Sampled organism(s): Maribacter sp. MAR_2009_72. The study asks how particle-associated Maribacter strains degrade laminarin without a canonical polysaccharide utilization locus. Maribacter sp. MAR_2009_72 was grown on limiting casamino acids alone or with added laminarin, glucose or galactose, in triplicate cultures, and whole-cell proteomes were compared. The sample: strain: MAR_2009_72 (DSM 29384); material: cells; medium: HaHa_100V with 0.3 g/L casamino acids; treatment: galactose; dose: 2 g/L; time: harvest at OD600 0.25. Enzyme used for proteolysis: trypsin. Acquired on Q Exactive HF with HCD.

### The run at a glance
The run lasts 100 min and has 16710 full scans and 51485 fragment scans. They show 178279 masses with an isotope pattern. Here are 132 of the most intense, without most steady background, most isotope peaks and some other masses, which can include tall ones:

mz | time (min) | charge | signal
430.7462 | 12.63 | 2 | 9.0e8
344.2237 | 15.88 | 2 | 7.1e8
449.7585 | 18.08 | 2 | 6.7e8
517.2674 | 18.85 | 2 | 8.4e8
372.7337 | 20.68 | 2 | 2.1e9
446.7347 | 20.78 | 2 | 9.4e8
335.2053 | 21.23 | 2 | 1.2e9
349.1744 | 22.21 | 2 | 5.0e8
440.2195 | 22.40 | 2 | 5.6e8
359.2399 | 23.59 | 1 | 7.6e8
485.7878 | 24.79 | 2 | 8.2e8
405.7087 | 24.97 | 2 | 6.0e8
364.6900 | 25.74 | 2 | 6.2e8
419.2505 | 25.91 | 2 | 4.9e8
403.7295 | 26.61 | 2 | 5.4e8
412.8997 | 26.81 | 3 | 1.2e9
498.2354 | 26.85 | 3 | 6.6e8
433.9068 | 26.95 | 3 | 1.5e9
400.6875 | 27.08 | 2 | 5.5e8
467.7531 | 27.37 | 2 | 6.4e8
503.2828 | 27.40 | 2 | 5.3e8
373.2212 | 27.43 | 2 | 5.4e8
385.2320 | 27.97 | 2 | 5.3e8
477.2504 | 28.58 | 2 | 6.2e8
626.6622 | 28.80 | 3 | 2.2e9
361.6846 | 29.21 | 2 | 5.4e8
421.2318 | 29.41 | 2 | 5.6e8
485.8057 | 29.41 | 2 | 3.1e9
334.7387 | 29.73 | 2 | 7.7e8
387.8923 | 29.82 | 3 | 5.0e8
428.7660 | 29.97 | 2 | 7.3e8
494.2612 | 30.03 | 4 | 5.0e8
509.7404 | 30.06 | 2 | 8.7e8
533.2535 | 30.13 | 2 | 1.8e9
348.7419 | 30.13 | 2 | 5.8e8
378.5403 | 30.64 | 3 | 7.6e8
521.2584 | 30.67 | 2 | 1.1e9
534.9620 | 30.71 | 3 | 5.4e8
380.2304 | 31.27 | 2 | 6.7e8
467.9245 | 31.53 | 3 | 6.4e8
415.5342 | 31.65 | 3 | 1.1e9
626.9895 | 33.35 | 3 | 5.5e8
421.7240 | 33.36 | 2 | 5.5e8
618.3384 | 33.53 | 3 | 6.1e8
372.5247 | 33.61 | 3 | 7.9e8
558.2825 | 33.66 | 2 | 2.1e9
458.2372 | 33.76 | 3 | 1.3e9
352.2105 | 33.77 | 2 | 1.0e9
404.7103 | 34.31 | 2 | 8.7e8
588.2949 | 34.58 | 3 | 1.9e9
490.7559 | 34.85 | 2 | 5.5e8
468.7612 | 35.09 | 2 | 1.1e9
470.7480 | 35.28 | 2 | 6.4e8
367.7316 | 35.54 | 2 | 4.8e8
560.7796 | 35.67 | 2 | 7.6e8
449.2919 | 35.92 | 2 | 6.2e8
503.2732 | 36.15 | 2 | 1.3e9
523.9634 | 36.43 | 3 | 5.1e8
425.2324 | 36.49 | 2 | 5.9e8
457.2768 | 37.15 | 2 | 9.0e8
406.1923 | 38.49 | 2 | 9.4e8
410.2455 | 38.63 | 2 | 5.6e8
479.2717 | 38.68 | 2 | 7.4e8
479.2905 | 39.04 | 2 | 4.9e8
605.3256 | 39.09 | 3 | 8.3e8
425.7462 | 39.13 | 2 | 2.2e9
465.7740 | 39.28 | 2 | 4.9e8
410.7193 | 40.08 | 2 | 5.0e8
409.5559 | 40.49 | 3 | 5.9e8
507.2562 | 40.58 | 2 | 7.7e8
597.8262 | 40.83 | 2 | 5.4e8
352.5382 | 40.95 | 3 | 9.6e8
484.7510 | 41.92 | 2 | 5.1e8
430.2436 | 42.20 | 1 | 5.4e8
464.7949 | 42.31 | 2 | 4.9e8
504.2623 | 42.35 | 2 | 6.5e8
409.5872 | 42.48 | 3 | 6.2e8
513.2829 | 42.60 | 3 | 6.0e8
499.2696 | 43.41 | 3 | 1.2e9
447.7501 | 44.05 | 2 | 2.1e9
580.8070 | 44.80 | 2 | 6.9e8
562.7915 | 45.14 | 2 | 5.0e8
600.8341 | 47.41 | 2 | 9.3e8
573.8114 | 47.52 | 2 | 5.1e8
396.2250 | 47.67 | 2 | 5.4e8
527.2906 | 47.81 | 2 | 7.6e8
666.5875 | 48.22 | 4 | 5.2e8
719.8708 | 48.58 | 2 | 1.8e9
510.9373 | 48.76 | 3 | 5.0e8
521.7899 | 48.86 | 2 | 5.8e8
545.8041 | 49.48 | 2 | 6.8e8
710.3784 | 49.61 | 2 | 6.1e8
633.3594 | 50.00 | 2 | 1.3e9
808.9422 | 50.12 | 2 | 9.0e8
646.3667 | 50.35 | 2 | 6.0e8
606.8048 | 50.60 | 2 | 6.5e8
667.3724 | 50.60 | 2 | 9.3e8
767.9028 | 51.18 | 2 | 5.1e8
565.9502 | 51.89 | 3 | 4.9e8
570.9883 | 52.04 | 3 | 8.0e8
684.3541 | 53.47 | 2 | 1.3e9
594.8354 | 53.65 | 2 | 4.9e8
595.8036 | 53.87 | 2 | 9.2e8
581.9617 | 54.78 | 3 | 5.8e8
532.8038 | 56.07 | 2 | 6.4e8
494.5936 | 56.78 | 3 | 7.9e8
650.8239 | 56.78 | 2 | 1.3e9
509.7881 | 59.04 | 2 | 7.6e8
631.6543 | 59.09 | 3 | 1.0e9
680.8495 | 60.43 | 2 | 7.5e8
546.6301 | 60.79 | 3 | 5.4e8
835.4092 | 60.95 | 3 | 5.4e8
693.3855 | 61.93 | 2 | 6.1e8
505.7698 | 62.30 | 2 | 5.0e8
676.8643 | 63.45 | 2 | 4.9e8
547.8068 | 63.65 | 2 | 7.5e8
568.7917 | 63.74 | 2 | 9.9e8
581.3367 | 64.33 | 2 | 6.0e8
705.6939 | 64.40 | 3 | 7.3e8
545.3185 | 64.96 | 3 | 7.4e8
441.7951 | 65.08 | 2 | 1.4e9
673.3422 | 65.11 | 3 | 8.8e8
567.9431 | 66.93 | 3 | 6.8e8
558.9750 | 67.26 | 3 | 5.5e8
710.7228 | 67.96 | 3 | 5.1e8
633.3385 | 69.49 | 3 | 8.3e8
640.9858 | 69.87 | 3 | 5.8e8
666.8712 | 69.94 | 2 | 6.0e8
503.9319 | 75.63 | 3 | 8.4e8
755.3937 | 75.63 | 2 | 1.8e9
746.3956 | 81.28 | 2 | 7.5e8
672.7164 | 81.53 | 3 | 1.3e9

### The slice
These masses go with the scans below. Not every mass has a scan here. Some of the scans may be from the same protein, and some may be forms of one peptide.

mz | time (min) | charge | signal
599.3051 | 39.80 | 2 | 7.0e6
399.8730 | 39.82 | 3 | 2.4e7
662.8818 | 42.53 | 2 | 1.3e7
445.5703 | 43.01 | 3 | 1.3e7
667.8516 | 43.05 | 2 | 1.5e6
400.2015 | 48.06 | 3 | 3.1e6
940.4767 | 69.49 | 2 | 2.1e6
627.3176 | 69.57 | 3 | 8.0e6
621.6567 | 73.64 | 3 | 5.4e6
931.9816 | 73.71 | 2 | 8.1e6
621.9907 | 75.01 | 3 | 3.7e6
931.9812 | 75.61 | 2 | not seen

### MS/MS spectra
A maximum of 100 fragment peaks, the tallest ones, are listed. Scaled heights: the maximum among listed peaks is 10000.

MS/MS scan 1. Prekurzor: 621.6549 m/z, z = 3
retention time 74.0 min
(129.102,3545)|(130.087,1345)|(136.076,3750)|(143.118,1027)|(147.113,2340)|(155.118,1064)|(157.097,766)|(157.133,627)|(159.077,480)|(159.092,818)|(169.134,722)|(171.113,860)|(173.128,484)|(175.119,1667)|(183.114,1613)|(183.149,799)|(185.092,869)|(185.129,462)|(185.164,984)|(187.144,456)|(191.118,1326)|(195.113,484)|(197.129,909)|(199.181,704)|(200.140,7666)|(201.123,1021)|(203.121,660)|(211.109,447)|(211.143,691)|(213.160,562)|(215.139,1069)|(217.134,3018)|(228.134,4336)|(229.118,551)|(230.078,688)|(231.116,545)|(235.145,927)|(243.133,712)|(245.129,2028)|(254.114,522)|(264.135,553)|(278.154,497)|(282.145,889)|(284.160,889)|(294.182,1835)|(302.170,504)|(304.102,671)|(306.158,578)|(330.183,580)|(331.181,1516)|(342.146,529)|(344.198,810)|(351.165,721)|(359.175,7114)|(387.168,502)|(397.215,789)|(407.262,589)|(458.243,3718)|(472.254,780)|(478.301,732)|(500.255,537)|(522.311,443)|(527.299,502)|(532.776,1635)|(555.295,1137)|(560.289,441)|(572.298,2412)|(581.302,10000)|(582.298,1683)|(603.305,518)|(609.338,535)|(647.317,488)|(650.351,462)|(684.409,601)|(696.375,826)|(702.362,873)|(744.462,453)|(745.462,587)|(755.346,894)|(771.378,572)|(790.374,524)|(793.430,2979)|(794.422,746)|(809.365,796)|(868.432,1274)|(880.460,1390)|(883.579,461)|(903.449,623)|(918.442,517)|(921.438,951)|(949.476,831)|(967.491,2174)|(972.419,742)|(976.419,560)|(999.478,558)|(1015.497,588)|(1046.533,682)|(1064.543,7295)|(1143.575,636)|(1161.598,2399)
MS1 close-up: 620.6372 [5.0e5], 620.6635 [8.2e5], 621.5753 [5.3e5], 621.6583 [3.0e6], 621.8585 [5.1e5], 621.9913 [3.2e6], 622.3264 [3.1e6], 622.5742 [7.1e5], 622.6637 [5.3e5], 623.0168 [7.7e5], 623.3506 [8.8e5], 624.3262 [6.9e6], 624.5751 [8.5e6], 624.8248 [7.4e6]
Suggested sequence: NLMVPFPPSSPSMALFK - almost certain
Protein: BrxA/BrxB family bacilliredoxin (V1I91_19620, A0ABU7IZ80, Maribacter cobaltidurans)
Annotation:
y11++: 581.302
a2: 200.140
y10: 1064.543
b3: 359.175
b2: 228.134
b4: 458.243
y1-H2O: 129.102
PF-CO internal: 217.134
y7: 793.430
y11-H2O++: 572.298
y11: 1161.598
y1: 147.113
y9: 967.491
PF internal: 245.129
y2: 294.182
y10++: 532.776
a3: 331.181
y8: 880.460
y1-NH3: 130.087
b5: 555.295
VP internal: 197.129
PPS internal: 282.145
b6: 702.362
PS internal: 185.092
y9-H2O: 949.476
y6: 696.375
LMV internal: 344.198
y7++: 397.215
PS-CO internal: 157.097
y4: 478.301
VP-CO internal: 169.134
y10-H2O: 1046.533
MV-CO internal: 203.121
AL-CO internal: 157.133
y3: 407.262
PPS-H2O internal: 264.135
MV internal: 231.116
PSMAL internal: 500.255
y5: 609.338
b3-NH3: 342.146
a5: 527.299
PSMA internal: 387.168
PP internal: 195.113
AL internal: 185.129
b2-NH3: 211.109

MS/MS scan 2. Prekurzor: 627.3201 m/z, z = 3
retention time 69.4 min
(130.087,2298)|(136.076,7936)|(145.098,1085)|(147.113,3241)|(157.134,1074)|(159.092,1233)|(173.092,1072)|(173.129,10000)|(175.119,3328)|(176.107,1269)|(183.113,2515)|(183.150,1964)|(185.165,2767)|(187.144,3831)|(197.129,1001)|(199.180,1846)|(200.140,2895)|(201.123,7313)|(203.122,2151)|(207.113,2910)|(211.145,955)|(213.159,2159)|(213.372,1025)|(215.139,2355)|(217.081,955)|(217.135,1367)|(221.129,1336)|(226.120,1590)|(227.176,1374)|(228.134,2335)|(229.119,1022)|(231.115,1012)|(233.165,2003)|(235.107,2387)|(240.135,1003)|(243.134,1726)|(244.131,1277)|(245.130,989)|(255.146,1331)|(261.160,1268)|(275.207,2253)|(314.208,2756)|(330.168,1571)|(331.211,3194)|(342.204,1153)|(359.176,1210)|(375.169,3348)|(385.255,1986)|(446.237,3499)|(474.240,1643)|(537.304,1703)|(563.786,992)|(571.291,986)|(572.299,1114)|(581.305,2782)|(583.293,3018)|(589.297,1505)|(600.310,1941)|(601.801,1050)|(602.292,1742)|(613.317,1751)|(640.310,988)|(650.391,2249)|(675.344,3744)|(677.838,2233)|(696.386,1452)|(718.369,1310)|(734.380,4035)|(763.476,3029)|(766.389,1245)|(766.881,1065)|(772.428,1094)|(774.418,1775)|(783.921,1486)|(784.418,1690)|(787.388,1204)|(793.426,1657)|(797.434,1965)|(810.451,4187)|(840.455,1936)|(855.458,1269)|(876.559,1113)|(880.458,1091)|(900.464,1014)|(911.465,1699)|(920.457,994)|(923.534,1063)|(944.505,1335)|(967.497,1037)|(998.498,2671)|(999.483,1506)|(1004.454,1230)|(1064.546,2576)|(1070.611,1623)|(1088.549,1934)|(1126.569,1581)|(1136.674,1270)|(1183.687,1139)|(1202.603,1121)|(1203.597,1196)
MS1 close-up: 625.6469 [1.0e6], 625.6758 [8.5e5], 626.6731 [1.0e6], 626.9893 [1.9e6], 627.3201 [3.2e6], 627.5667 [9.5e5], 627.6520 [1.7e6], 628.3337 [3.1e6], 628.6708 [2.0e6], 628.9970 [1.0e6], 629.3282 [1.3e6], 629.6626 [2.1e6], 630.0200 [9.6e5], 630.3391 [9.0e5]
Suggested sequence: NLM[+15.9949]VPFPPSSPSMALFK picked at isotope +1 - almost certain
Protein: BrxA/BrxB family bacilliredoxin (V1I91_19620, A0ABU7IZ80, Maribacter cobaltidurans)
Annotation:
b3: 375.169
y1: 147.113
a2: 200.140
y11++: 581.305
y10: 1064.546
b2: 228.134
y1-NH3: 130.087
y7: 793.426
b4: 474.240
b6: 718.369
y11-H2O++: 572.299
y8: 880.458
y9: 967.497
b5: 571.291

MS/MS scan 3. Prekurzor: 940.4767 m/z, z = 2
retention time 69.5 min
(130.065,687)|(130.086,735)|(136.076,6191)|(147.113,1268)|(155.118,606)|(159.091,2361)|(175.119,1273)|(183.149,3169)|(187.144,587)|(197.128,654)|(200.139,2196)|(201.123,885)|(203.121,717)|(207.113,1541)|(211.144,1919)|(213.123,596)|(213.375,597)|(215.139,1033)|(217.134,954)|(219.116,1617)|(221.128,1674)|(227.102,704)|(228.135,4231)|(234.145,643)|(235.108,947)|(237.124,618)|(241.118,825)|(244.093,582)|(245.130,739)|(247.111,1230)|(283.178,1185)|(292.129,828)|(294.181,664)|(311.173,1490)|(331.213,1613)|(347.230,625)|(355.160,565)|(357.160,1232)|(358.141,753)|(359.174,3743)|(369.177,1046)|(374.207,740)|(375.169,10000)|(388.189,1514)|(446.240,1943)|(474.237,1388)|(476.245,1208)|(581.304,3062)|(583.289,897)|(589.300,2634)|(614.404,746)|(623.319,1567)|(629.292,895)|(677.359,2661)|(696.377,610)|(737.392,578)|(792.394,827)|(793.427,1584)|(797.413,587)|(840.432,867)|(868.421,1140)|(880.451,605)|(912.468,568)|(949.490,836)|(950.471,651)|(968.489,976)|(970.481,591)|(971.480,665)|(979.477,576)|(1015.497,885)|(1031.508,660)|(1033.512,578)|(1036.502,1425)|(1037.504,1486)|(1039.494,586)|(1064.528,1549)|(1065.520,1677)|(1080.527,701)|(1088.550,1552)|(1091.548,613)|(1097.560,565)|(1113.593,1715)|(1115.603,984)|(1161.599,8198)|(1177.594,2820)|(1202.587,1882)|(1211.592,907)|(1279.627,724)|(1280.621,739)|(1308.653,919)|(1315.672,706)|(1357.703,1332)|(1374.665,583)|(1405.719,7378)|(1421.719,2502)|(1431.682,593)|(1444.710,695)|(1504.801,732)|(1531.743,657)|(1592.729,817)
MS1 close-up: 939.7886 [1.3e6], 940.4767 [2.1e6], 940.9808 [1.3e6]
Suggested sequence: NLM[+15.9949]VPFPPSSPSMALFK picked at isotope +1 - almost certain
Protein: BrxA/BrxB family bacilliredoxin (V1I91_19620, A0ABU7IZ80, Maribacter cobaltidurans)
Annotation:
b3: 375.169
y11: 1161.599
y13: 1405.719
b2: 228.135
y11++: 581.304
a2: 200.139
a4: 446.240
y7: 793.427
b3-CH4SO: 311.173
b4: 474.237
y1: 147.113
b3-H2O: 357.160
PPSS internal: 369.177
y12: 1308.653
y9-H2O: 949.490
b3-NH3: 358.141
y1-NH3: 130.086
y14: 1504.801
y2: 294.181
y9-NH3: 950.471
y6: 696.377
y8: 880.451
b8: 912.468

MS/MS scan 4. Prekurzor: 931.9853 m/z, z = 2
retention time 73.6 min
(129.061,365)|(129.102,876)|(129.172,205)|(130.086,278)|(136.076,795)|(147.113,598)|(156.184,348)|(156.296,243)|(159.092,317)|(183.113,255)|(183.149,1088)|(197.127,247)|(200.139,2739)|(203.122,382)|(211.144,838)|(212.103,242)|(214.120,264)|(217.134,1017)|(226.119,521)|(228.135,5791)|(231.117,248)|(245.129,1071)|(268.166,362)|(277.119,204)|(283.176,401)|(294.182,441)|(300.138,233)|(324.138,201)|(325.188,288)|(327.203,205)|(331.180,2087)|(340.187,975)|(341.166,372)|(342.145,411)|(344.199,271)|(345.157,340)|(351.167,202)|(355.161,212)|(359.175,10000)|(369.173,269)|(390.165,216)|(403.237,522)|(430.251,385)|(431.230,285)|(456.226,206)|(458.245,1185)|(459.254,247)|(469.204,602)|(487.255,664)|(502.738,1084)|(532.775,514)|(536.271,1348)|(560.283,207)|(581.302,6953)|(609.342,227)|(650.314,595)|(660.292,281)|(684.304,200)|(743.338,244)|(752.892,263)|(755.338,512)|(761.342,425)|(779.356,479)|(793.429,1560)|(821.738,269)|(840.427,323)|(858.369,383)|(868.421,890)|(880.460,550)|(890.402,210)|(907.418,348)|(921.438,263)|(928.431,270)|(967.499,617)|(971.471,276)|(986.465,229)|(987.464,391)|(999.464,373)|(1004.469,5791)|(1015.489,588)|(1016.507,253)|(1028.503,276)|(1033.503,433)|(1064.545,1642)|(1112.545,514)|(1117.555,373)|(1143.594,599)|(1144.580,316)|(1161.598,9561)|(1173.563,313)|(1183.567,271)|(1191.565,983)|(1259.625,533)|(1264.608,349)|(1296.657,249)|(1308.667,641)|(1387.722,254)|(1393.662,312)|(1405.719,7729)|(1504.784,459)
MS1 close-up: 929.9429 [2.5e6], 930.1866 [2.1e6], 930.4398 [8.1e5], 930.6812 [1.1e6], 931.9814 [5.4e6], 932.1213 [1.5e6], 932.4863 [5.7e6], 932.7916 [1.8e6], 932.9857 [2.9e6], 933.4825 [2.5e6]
The same neutral mass as scan 1, in a different charge state and at about the same time. Recurring here: that scan's y5, y7, y8, y9, y10, y10++, y11 and y11++.
Suggested sequence: NLMVPFPPSSPSMALFK - almost certain
Protein: BrxA/BrxB family bacilliredoxin (V1I91_19620, A0ABU7IZ80, Maribacter cobaltidurans)
Annotation:
b3: 359.175
y11: 1161.598
y13: 1405.719
y11++: 581.302
b2: 228.135
a2: 200.139
a3: 331.180
y10: 1064.545
y7: 793.429
b4: 458.245
PF internal: 245.129
PF-CO internal: 217.134
y1-H2O: 129.102
y12: 1308.667
y9: 967.499
y11-H2O: 1143.594
y1: 147.113
y8: 880.460
y10++: 532.775
y14: 1504.784
y2: 294.182
b3-NH3: 342.145
a4: 430.251
MV-CO internal: 203.122
b3-H2O: 341.166
y11-NH3: 1144.580
y1-NH3: 130.086
LMV internal: 344.199
y14++: 752.892
MV internal: 231.117
VP internal: 197.127
y5: 609.342

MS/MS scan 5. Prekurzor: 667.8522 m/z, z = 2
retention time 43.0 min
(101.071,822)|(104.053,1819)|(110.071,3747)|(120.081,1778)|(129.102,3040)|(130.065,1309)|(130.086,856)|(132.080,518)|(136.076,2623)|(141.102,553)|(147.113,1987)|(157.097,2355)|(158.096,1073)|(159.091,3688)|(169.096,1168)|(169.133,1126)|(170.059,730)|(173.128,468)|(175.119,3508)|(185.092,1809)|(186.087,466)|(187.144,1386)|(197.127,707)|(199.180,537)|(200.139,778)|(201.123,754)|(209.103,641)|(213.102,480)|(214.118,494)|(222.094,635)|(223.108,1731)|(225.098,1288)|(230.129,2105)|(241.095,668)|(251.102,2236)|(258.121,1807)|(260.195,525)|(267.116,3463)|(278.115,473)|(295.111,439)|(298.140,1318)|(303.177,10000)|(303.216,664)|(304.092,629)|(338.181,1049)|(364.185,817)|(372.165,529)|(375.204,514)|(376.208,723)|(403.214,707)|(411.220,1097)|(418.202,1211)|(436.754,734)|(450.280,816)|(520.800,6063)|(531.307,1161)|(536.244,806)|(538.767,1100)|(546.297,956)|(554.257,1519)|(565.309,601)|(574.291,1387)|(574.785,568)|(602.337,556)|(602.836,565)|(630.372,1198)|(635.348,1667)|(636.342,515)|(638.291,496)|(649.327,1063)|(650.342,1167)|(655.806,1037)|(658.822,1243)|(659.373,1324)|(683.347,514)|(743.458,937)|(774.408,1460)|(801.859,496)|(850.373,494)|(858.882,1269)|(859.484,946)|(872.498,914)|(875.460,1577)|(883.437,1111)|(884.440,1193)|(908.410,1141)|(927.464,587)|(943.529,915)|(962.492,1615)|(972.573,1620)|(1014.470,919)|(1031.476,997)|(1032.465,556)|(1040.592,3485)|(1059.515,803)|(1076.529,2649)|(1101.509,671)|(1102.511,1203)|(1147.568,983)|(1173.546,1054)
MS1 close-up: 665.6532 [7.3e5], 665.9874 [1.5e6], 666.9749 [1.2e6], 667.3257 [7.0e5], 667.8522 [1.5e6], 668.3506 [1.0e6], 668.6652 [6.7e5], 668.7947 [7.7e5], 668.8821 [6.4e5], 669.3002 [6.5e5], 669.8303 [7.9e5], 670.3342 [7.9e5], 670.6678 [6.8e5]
Suggested sequence: MYPAELVKPMR - almost certain
Protein: BrxA/BrxB family bacilliredoxin (V1I91_19620, A0ABU7IZ80, Maribacter cobaltidurans)
Annotation:
y9++: 520.800
y1: 175.119
y9: 1040.592
a2: 267.116
imm Y: 136.076
imm M: 104.053
PAE internal: 298.140
y5: 630.372
y4: 531.307
PAEL internal: 411.220
y6: 743.458
y8: 943.529
y7: 872.498
y7++: 436.754
y3: 403.214
y10++ isotope: 602.836
y10++: 602.337
b2: 295.111

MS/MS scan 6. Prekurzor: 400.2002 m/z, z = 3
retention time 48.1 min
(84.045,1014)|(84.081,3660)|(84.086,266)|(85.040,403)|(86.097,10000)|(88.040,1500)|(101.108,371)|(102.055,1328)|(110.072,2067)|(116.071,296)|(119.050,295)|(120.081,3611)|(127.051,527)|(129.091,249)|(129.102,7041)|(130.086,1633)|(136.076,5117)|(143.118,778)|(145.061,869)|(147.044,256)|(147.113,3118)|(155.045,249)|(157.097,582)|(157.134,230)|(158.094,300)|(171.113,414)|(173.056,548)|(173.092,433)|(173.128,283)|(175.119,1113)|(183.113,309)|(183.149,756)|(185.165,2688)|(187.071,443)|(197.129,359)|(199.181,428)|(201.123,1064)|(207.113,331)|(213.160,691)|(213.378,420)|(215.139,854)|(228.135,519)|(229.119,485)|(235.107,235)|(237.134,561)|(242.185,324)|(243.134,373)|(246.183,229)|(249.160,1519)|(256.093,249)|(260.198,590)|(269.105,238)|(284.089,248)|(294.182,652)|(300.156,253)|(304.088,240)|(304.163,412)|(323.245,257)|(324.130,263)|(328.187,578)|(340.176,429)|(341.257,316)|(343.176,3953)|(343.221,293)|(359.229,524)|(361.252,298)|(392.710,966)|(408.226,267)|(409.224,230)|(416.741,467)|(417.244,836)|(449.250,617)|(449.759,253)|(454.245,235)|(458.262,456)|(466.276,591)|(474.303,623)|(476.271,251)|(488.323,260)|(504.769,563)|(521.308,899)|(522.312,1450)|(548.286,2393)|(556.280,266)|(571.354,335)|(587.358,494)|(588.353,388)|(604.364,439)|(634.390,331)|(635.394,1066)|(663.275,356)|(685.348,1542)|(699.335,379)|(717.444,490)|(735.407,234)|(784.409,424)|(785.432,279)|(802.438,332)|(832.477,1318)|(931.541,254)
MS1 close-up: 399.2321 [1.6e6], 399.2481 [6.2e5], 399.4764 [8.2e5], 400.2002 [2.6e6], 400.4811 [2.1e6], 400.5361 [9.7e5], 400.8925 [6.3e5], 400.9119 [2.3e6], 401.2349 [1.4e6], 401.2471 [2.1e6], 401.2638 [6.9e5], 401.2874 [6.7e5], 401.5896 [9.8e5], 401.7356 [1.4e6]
Suggested sequence: DGELVHMIER - almost certain
Protein: BrxA/BrxB family bacilliredoxin (V1I91_19620, A0ABU7IZ80, Maribacter cobaltidurans)
Annotation:
imm L/I: 86.097
y5++: 343.176
y4: 548.286
imm H: 110.072
y5: 685.348
a1: 88.040
imm E: 102.055
y1: 175.119
imm E-H2O: 84.045
y6++: 392.710
a2: 145.061
y3: 417.244
y7++: 449.250
y8-H2O++: 504.769
b2: 173.056
y6: 784.409
y2: 304.163
y1-NH3: 158.094
GEL internal: 300.156
b2-H2O: 155.045
b3-H2O: 284.089
Likely interfering peptide: GVLVDIKDTIK/3 at m/z 400.91, with y1 147.113, b2 157.097, y2 260.198, y4 476.271, y5 604.364, y7 832.477, y8 931.541

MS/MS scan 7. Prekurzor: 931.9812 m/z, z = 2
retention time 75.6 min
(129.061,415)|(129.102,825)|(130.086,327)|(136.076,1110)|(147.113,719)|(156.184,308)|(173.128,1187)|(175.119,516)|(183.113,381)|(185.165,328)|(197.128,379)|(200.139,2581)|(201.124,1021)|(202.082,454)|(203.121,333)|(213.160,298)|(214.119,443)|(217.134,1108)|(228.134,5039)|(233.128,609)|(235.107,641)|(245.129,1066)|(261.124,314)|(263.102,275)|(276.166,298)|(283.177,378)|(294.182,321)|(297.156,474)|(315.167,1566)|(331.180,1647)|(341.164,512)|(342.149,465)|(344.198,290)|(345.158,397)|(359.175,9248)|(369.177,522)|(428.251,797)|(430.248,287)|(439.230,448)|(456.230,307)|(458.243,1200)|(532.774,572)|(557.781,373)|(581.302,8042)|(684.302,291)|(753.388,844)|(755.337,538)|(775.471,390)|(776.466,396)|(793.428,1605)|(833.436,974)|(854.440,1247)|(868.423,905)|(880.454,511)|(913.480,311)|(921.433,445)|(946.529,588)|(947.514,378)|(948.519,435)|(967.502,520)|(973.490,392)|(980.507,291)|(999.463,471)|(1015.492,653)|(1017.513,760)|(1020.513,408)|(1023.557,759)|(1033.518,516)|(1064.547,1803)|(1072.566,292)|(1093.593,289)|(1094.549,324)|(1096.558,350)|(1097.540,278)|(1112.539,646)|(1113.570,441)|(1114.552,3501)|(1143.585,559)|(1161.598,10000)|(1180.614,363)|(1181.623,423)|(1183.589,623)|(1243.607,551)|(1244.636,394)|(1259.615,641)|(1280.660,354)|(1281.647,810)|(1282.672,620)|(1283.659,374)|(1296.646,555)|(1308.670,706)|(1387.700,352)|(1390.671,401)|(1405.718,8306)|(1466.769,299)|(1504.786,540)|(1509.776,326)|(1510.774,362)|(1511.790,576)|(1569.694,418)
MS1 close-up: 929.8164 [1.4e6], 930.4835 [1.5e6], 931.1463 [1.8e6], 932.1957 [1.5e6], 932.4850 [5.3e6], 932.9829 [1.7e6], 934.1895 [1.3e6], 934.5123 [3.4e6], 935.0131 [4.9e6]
Same neutral mass as scan 1, at another charge, but 2 min later. The peaks in common include scan 1's y1, y2, y7, y8, y10, y10++, y11 and y11++.
Suggested sequence: NLMVPFPPSSPSMALFK - almost certain
Protein: BrxA/BrxB family bacilliredoxin (V1I91_19620, A0ABU7IZ80, Maribacter cobaltidurans)
Annotation:
y11: 1161.598
b3: 359.175
y13: 1405.718
y11++: 581.302
b2: 228.134
a2: 200.139
y10: 1064.547
a3: 331.180
y7: 793.428
b4: 458.243
PF-CO internal: 217.134
PF internal: 245.129
y1-H2O: 129.102
y1: 147.113
y12: 1308.670
y10++: 532.774
y11-H2O: 1143.585
y14: 1504.786
PPSS internal: 369.177
b3-H2O: 341.164
y8: 880.454
b3-NH3: 342.149
VP internal: 197.128
y13-H2O: 1387.700
y1-NH3: 130.086
y2: 294.182
LMV internal: 344.198
a4: 430.248

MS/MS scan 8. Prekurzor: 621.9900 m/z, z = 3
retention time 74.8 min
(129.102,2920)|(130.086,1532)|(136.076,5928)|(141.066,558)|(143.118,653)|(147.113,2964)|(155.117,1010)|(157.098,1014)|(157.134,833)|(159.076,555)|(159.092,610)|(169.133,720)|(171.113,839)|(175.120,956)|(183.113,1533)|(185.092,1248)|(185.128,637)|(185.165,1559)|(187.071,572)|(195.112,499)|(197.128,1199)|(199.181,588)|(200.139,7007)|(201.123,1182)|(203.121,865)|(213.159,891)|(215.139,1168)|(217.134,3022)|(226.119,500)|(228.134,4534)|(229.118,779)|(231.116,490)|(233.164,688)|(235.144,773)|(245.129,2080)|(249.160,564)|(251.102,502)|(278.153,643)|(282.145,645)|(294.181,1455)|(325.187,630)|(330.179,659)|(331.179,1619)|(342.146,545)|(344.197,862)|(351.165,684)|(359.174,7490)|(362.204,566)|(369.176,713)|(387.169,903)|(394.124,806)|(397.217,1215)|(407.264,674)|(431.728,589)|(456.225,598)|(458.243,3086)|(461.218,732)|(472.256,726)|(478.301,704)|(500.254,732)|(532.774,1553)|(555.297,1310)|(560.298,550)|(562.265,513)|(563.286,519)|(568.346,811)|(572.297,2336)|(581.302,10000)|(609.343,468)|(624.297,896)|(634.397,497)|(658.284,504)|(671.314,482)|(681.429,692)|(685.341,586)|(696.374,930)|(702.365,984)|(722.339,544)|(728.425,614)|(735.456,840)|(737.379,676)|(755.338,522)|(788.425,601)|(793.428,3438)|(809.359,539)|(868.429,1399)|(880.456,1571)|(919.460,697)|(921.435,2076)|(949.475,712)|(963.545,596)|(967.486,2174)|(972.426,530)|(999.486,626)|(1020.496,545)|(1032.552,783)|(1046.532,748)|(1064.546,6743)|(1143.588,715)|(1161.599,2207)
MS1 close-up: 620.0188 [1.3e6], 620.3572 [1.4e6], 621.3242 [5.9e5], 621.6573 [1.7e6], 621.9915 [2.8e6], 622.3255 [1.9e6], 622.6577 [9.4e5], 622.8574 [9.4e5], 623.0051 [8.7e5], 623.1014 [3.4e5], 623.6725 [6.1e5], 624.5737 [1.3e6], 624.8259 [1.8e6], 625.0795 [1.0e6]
Suggested sequence: NLMVPFPPSSPSMALFK picked at isotope +1 - almost certain
Protein: BrxA/BrxB family bacilliredoxin (V1I91_19620, A0ABU7IZ80, Maribacter cobaltidurans)
Annotation:
y11++: 581.302
b3: 359.174
a2: 200.139
y10: 1064.546
b2: 228.134
y7: 793.428
b4: 458.243
PF-CO internal: 217.134
y1: 147.113
y1-H2O: 129.102
y11-H2O++: 572.297
y11: 1161.599
y9: 967.486
PF internal: 245.129
a3: 331.179
y8: 880.456
y10++: 532.774
y1-NH3: 130.086
y2: 294.181
b5: 555.297
PS internal: 185.092
y7++: 397.217
VP internal: 197.128
PS-CO internal: 157.098
b6: 702.365
y6: 696.374
PSMA internal: 387.169
MV-CO internal: 203.121
LMV internal: 344.197
AL-CO internal: 157.134
y10-H2O: 1046.532
PSMAL internal: 500.254
VP-CO internal: 169.133
y11-H2O: 1143.588
PPSS internal: 369.176
y9-H2O: 949.475
y4: 478.301
y3: 407.264
PPS internal: 282.145
AL internal: 185.128
y8-H2O++: 431.728
b6-NH3: 685.341
b3-NH3: 342.146
PP internal: 195.112
MV internal: 231.116
y5: 609.343

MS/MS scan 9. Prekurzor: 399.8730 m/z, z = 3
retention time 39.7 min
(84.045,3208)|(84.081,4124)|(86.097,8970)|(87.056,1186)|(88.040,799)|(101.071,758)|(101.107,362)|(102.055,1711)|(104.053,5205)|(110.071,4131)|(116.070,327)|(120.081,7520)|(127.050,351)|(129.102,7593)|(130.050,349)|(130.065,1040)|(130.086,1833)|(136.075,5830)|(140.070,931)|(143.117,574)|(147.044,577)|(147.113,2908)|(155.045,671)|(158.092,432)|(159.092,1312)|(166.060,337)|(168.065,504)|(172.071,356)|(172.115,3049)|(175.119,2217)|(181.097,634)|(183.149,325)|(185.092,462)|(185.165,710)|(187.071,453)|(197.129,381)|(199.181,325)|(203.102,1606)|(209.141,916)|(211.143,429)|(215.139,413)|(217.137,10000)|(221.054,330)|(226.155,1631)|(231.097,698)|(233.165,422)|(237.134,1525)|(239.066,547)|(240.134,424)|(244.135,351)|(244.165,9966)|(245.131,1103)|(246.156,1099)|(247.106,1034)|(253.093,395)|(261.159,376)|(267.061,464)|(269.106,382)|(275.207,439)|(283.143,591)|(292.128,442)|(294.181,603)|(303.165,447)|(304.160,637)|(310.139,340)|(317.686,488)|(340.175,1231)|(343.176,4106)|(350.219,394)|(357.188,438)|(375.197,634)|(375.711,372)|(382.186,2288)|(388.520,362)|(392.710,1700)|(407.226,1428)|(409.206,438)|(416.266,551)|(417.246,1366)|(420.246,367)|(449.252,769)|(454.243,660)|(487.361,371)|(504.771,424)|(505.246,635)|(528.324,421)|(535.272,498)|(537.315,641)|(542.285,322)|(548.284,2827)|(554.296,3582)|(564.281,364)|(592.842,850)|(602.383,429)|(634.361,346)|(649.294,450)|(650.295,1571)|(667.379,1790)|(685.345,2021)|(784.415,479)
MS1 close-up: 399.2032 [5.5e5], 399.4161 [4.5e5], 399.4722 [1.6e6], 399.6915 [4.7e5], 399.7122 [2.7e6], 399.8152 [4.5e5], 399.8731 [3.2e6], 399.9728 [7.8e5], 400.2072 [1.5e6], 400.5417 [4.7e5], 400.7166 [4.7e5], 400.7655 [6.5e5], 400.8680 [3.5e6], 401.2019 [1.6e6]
Suggested sequence: NGELVHMIER - almost certain
Protein: a variant or close relative of BrxA/BrxB family bacilliredoxin (V1I91_19620, A0ABU7IZ80, Maribacter cobaltidurans)
Annotation:
imm L/I: 86.097
imm M: 104.053
imm H: 110.071
y5++: 343.176
imm E-H2O: 84.045
y4: 548.284
y1: 175.119
y5: 685.345
imm E: 102.055
y6++: 392.710
y3: 417.246
a1: 87.056
y7++: 449.252
b2-NH3: 155.045
y2: 304.160
y6: 784.415
y1-NH3: 158.092
y8-H2O++: 504.771
LVH internal: 350.219
b2: 172.071
y9++: 542.285

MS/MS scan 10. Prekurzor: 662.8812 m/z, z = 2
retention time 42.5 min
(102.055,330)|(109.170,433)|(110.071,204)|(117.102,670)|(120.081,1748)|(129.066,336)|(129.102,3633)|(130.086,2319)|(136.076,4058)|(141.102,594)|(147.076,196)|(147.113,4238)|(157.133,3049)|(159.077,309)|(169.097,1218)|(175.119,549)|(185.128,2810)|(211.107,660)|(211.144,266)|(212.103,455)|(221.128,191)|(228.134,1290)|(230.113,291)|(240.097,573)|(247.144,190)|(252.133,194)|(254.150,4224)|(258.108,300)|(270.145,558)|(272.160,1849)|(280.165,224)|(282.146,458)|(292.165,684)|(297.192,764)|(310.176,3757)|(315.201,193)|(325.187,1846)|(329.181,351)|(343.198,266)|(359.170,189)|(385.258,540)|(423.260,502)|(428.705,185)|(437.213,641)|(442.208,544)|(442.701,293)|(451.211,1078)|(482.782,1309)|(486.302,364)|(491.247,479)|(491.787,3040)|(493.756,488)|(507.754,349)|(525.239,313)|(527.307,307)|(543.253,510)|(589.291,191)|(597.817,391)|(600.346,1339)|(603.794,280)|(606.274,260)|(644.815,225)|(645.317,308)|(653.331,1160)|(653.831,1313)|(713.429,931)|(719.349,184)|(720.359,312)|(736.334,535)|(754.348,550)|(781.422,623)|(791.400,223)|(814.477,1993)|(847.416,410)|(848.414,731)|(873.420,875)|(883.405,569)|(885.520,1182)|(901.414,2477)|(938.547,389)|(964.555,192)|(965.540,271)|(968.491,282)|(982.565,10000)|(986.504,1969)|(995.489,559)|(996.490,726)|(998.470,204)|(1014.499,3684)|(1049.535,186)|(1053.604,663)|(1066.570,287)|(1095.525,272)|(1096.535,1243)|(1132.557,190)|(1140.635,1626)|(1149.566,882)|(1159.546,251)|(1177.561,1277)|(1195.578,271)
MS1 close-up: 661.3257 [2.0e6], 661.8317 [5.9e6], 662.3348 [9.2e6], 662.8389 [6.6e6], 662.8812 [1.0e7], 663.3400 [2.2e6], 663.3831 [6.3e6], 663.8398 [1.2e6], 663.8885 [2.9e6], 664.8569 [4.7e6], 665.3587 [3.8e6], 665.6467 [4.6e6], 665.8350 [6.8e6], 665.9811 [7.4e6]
Suggested sequence: ALSAPATINTPLR - almost certain
Annotation:
y9: 982.565
b3-H2O: 254.150
a2: 157.133
y9++: 491.787
b2: 185.128
y7: 814.477
b3: 272.160
b4-H2O: 325.187
y11: 1140.635
y5: 600.346
y9-H2O++: 482.782
y8: 885.520
y6: 713.429
y10: 1053.604
PAT internal: 270.145
y1: 175.119
y3: 385.258
y4: 486.302
y10++: 527.307
y9-NH3: 965.540
b4: 343.198
PAT-H2O internal: 252.133
a4: 315.201
y9-H2O: 964.555
Likely interfering peptide: VQTFGALDGTADK/2 at m/z 661.83, with y1 147.113, b2 228.134, b3 329.181, y5 491.247, y6 606.274, y9 847.416, y11 1095.525

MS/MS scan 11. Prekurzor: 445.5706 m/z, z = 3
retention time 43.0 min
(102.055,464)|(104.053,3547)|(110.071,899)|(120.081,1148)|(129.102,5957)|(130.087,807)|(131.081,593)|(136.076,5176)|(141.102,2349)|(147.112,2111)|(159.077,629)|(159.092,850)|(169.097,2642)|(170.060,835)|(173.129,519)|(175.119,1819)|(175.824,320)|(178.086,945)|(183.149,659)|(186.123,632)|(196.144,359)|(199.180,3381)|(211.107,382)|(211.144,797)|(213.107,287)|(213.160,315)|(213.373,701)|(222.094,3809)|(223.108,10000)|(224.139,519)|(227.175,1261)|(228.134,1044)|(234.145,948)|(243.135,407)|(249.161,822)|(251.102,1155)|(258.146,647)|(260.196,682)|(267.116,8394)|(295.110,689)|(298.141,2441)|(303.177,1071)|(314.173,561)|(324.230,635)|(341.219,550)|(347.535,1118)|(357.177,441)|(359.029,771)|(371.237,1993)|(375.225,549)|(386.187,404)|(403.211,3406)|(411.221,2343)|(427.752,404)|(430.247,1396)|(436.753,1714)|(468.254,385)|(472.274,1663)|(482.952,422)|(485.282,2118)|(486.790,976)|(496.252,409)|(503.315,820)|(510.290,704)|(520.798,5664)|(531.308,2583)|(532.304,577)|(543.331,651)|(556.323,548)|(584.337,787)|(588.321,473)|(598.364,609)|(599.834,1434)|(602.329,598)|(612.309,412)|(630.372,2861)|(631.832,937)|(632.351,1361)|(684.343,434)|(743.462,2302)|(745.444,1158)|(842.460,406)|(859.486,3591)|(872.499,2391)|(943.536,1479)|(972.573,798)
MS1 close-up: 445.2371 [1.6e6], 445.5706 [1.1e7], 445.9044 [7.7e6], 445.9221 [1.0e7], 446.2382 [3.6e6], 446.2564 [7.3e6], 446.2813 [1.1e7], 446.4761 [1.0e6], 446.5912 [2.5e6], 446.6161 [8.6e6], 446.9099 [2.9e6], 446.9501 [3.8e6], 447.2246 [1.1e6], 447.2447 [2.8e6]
Same neutral mass as scan 5, in a different charge state and at about the same time. Shared peaks include scan 5's y4, y5, y6, y7, y7++, y8, y9++ and y10++.
Suggested sequence: MYPAELVKPMR - almost certain
Protein: BrxA/BrxB family bacilliredoxin (V1I91_19620, A0ABU7IZ80, Maribacter cobaltidurans)
Annotation:
a2: 267.116
y9++: 520.798
imm Y: 136.076
imm M: 104.053
y3: 403.211
y5: 630.372
y4: 531.308
PAE internal: 298.141
y7: 872.499
PAEL internal: 411.221
y6: 743.462
y1: 175.119
y7++: 436.753
y8++: 472.274
y8: 943.536
y9+++: 347.535
PAELV internal: 510.290
b2: 295.110
y10++: 602.329
imm E: 102.055
y3-NH3: 386.187
y7-H2O++: 427.752

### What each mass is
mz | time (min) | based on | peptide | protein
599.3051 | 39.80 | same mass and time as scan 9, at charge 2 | NGELVHMIER | a variant or close relative of BrxA/BrxB family bacilliredoxin (A0ABU7IZ80)
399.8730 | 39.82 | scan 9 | NGELVHMIER | a variant or close relative of BrxA/BrxB family bacilliredoxin (A0ABU7IZ80)
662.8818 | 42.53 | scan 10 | ALSAPATINTPLR | -
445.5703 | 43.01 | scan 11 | MYPAELVKPMR | BrxA/BrxB family bacilliredoxin (A0ABU7IZ80)
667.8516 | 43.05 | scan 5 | MYPAELVKPMR | BrxA/BrxB family bacilliredoxin (A0ABU7IZ80)
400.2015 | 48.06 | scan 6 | DGELVHMIER | BrxA/BrxB family bacilliredoxin (A0ABU7IZ80)
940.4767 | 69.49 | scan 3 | NLM[+15.9949]VPFPPSSPSMALFK picked at isotope +1 | BrxA/BrxB family bacilliredoxin (A0ABU7IZ80)
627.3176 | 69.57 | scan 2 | NLM[+15.9949]VPFPPSSPSMALFK picked at isotope +1 | BrxA/BrxB family bacilliredoxin (A0ABU7IZ80)
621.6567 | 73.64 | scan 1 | NLMVPFPPSSPSMALFK | BrxA/BrxB family bacilliredoxin (A0ABU7IZ80)
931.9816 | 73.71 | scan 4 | NLMVPFPPSSPSMALFK | BrxA/BrxB family bacilliredoxin (A0ABU7IZ80)
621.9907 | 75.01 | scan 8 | NLMVPFPPSSPSMALFK picked at isotope +1 | BrxA/BrxB family bacilliredoxin (A0ABU7IZ80)
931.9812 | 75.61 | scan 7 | NLMVPFPPSSPSMALFK | BrxA/BrxB family bacilliredoxin (A0ABU7IZ80)

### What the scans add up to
- Scans 1, 2, 3, 4, 5, 6, 7, 8, 9 and 11: 4 peptides of BrxA/BrxB family bacilliredoxin (V1I91_19620, A0ABU7IZ80, Maribacter cobaltidurans) or of its close relatives.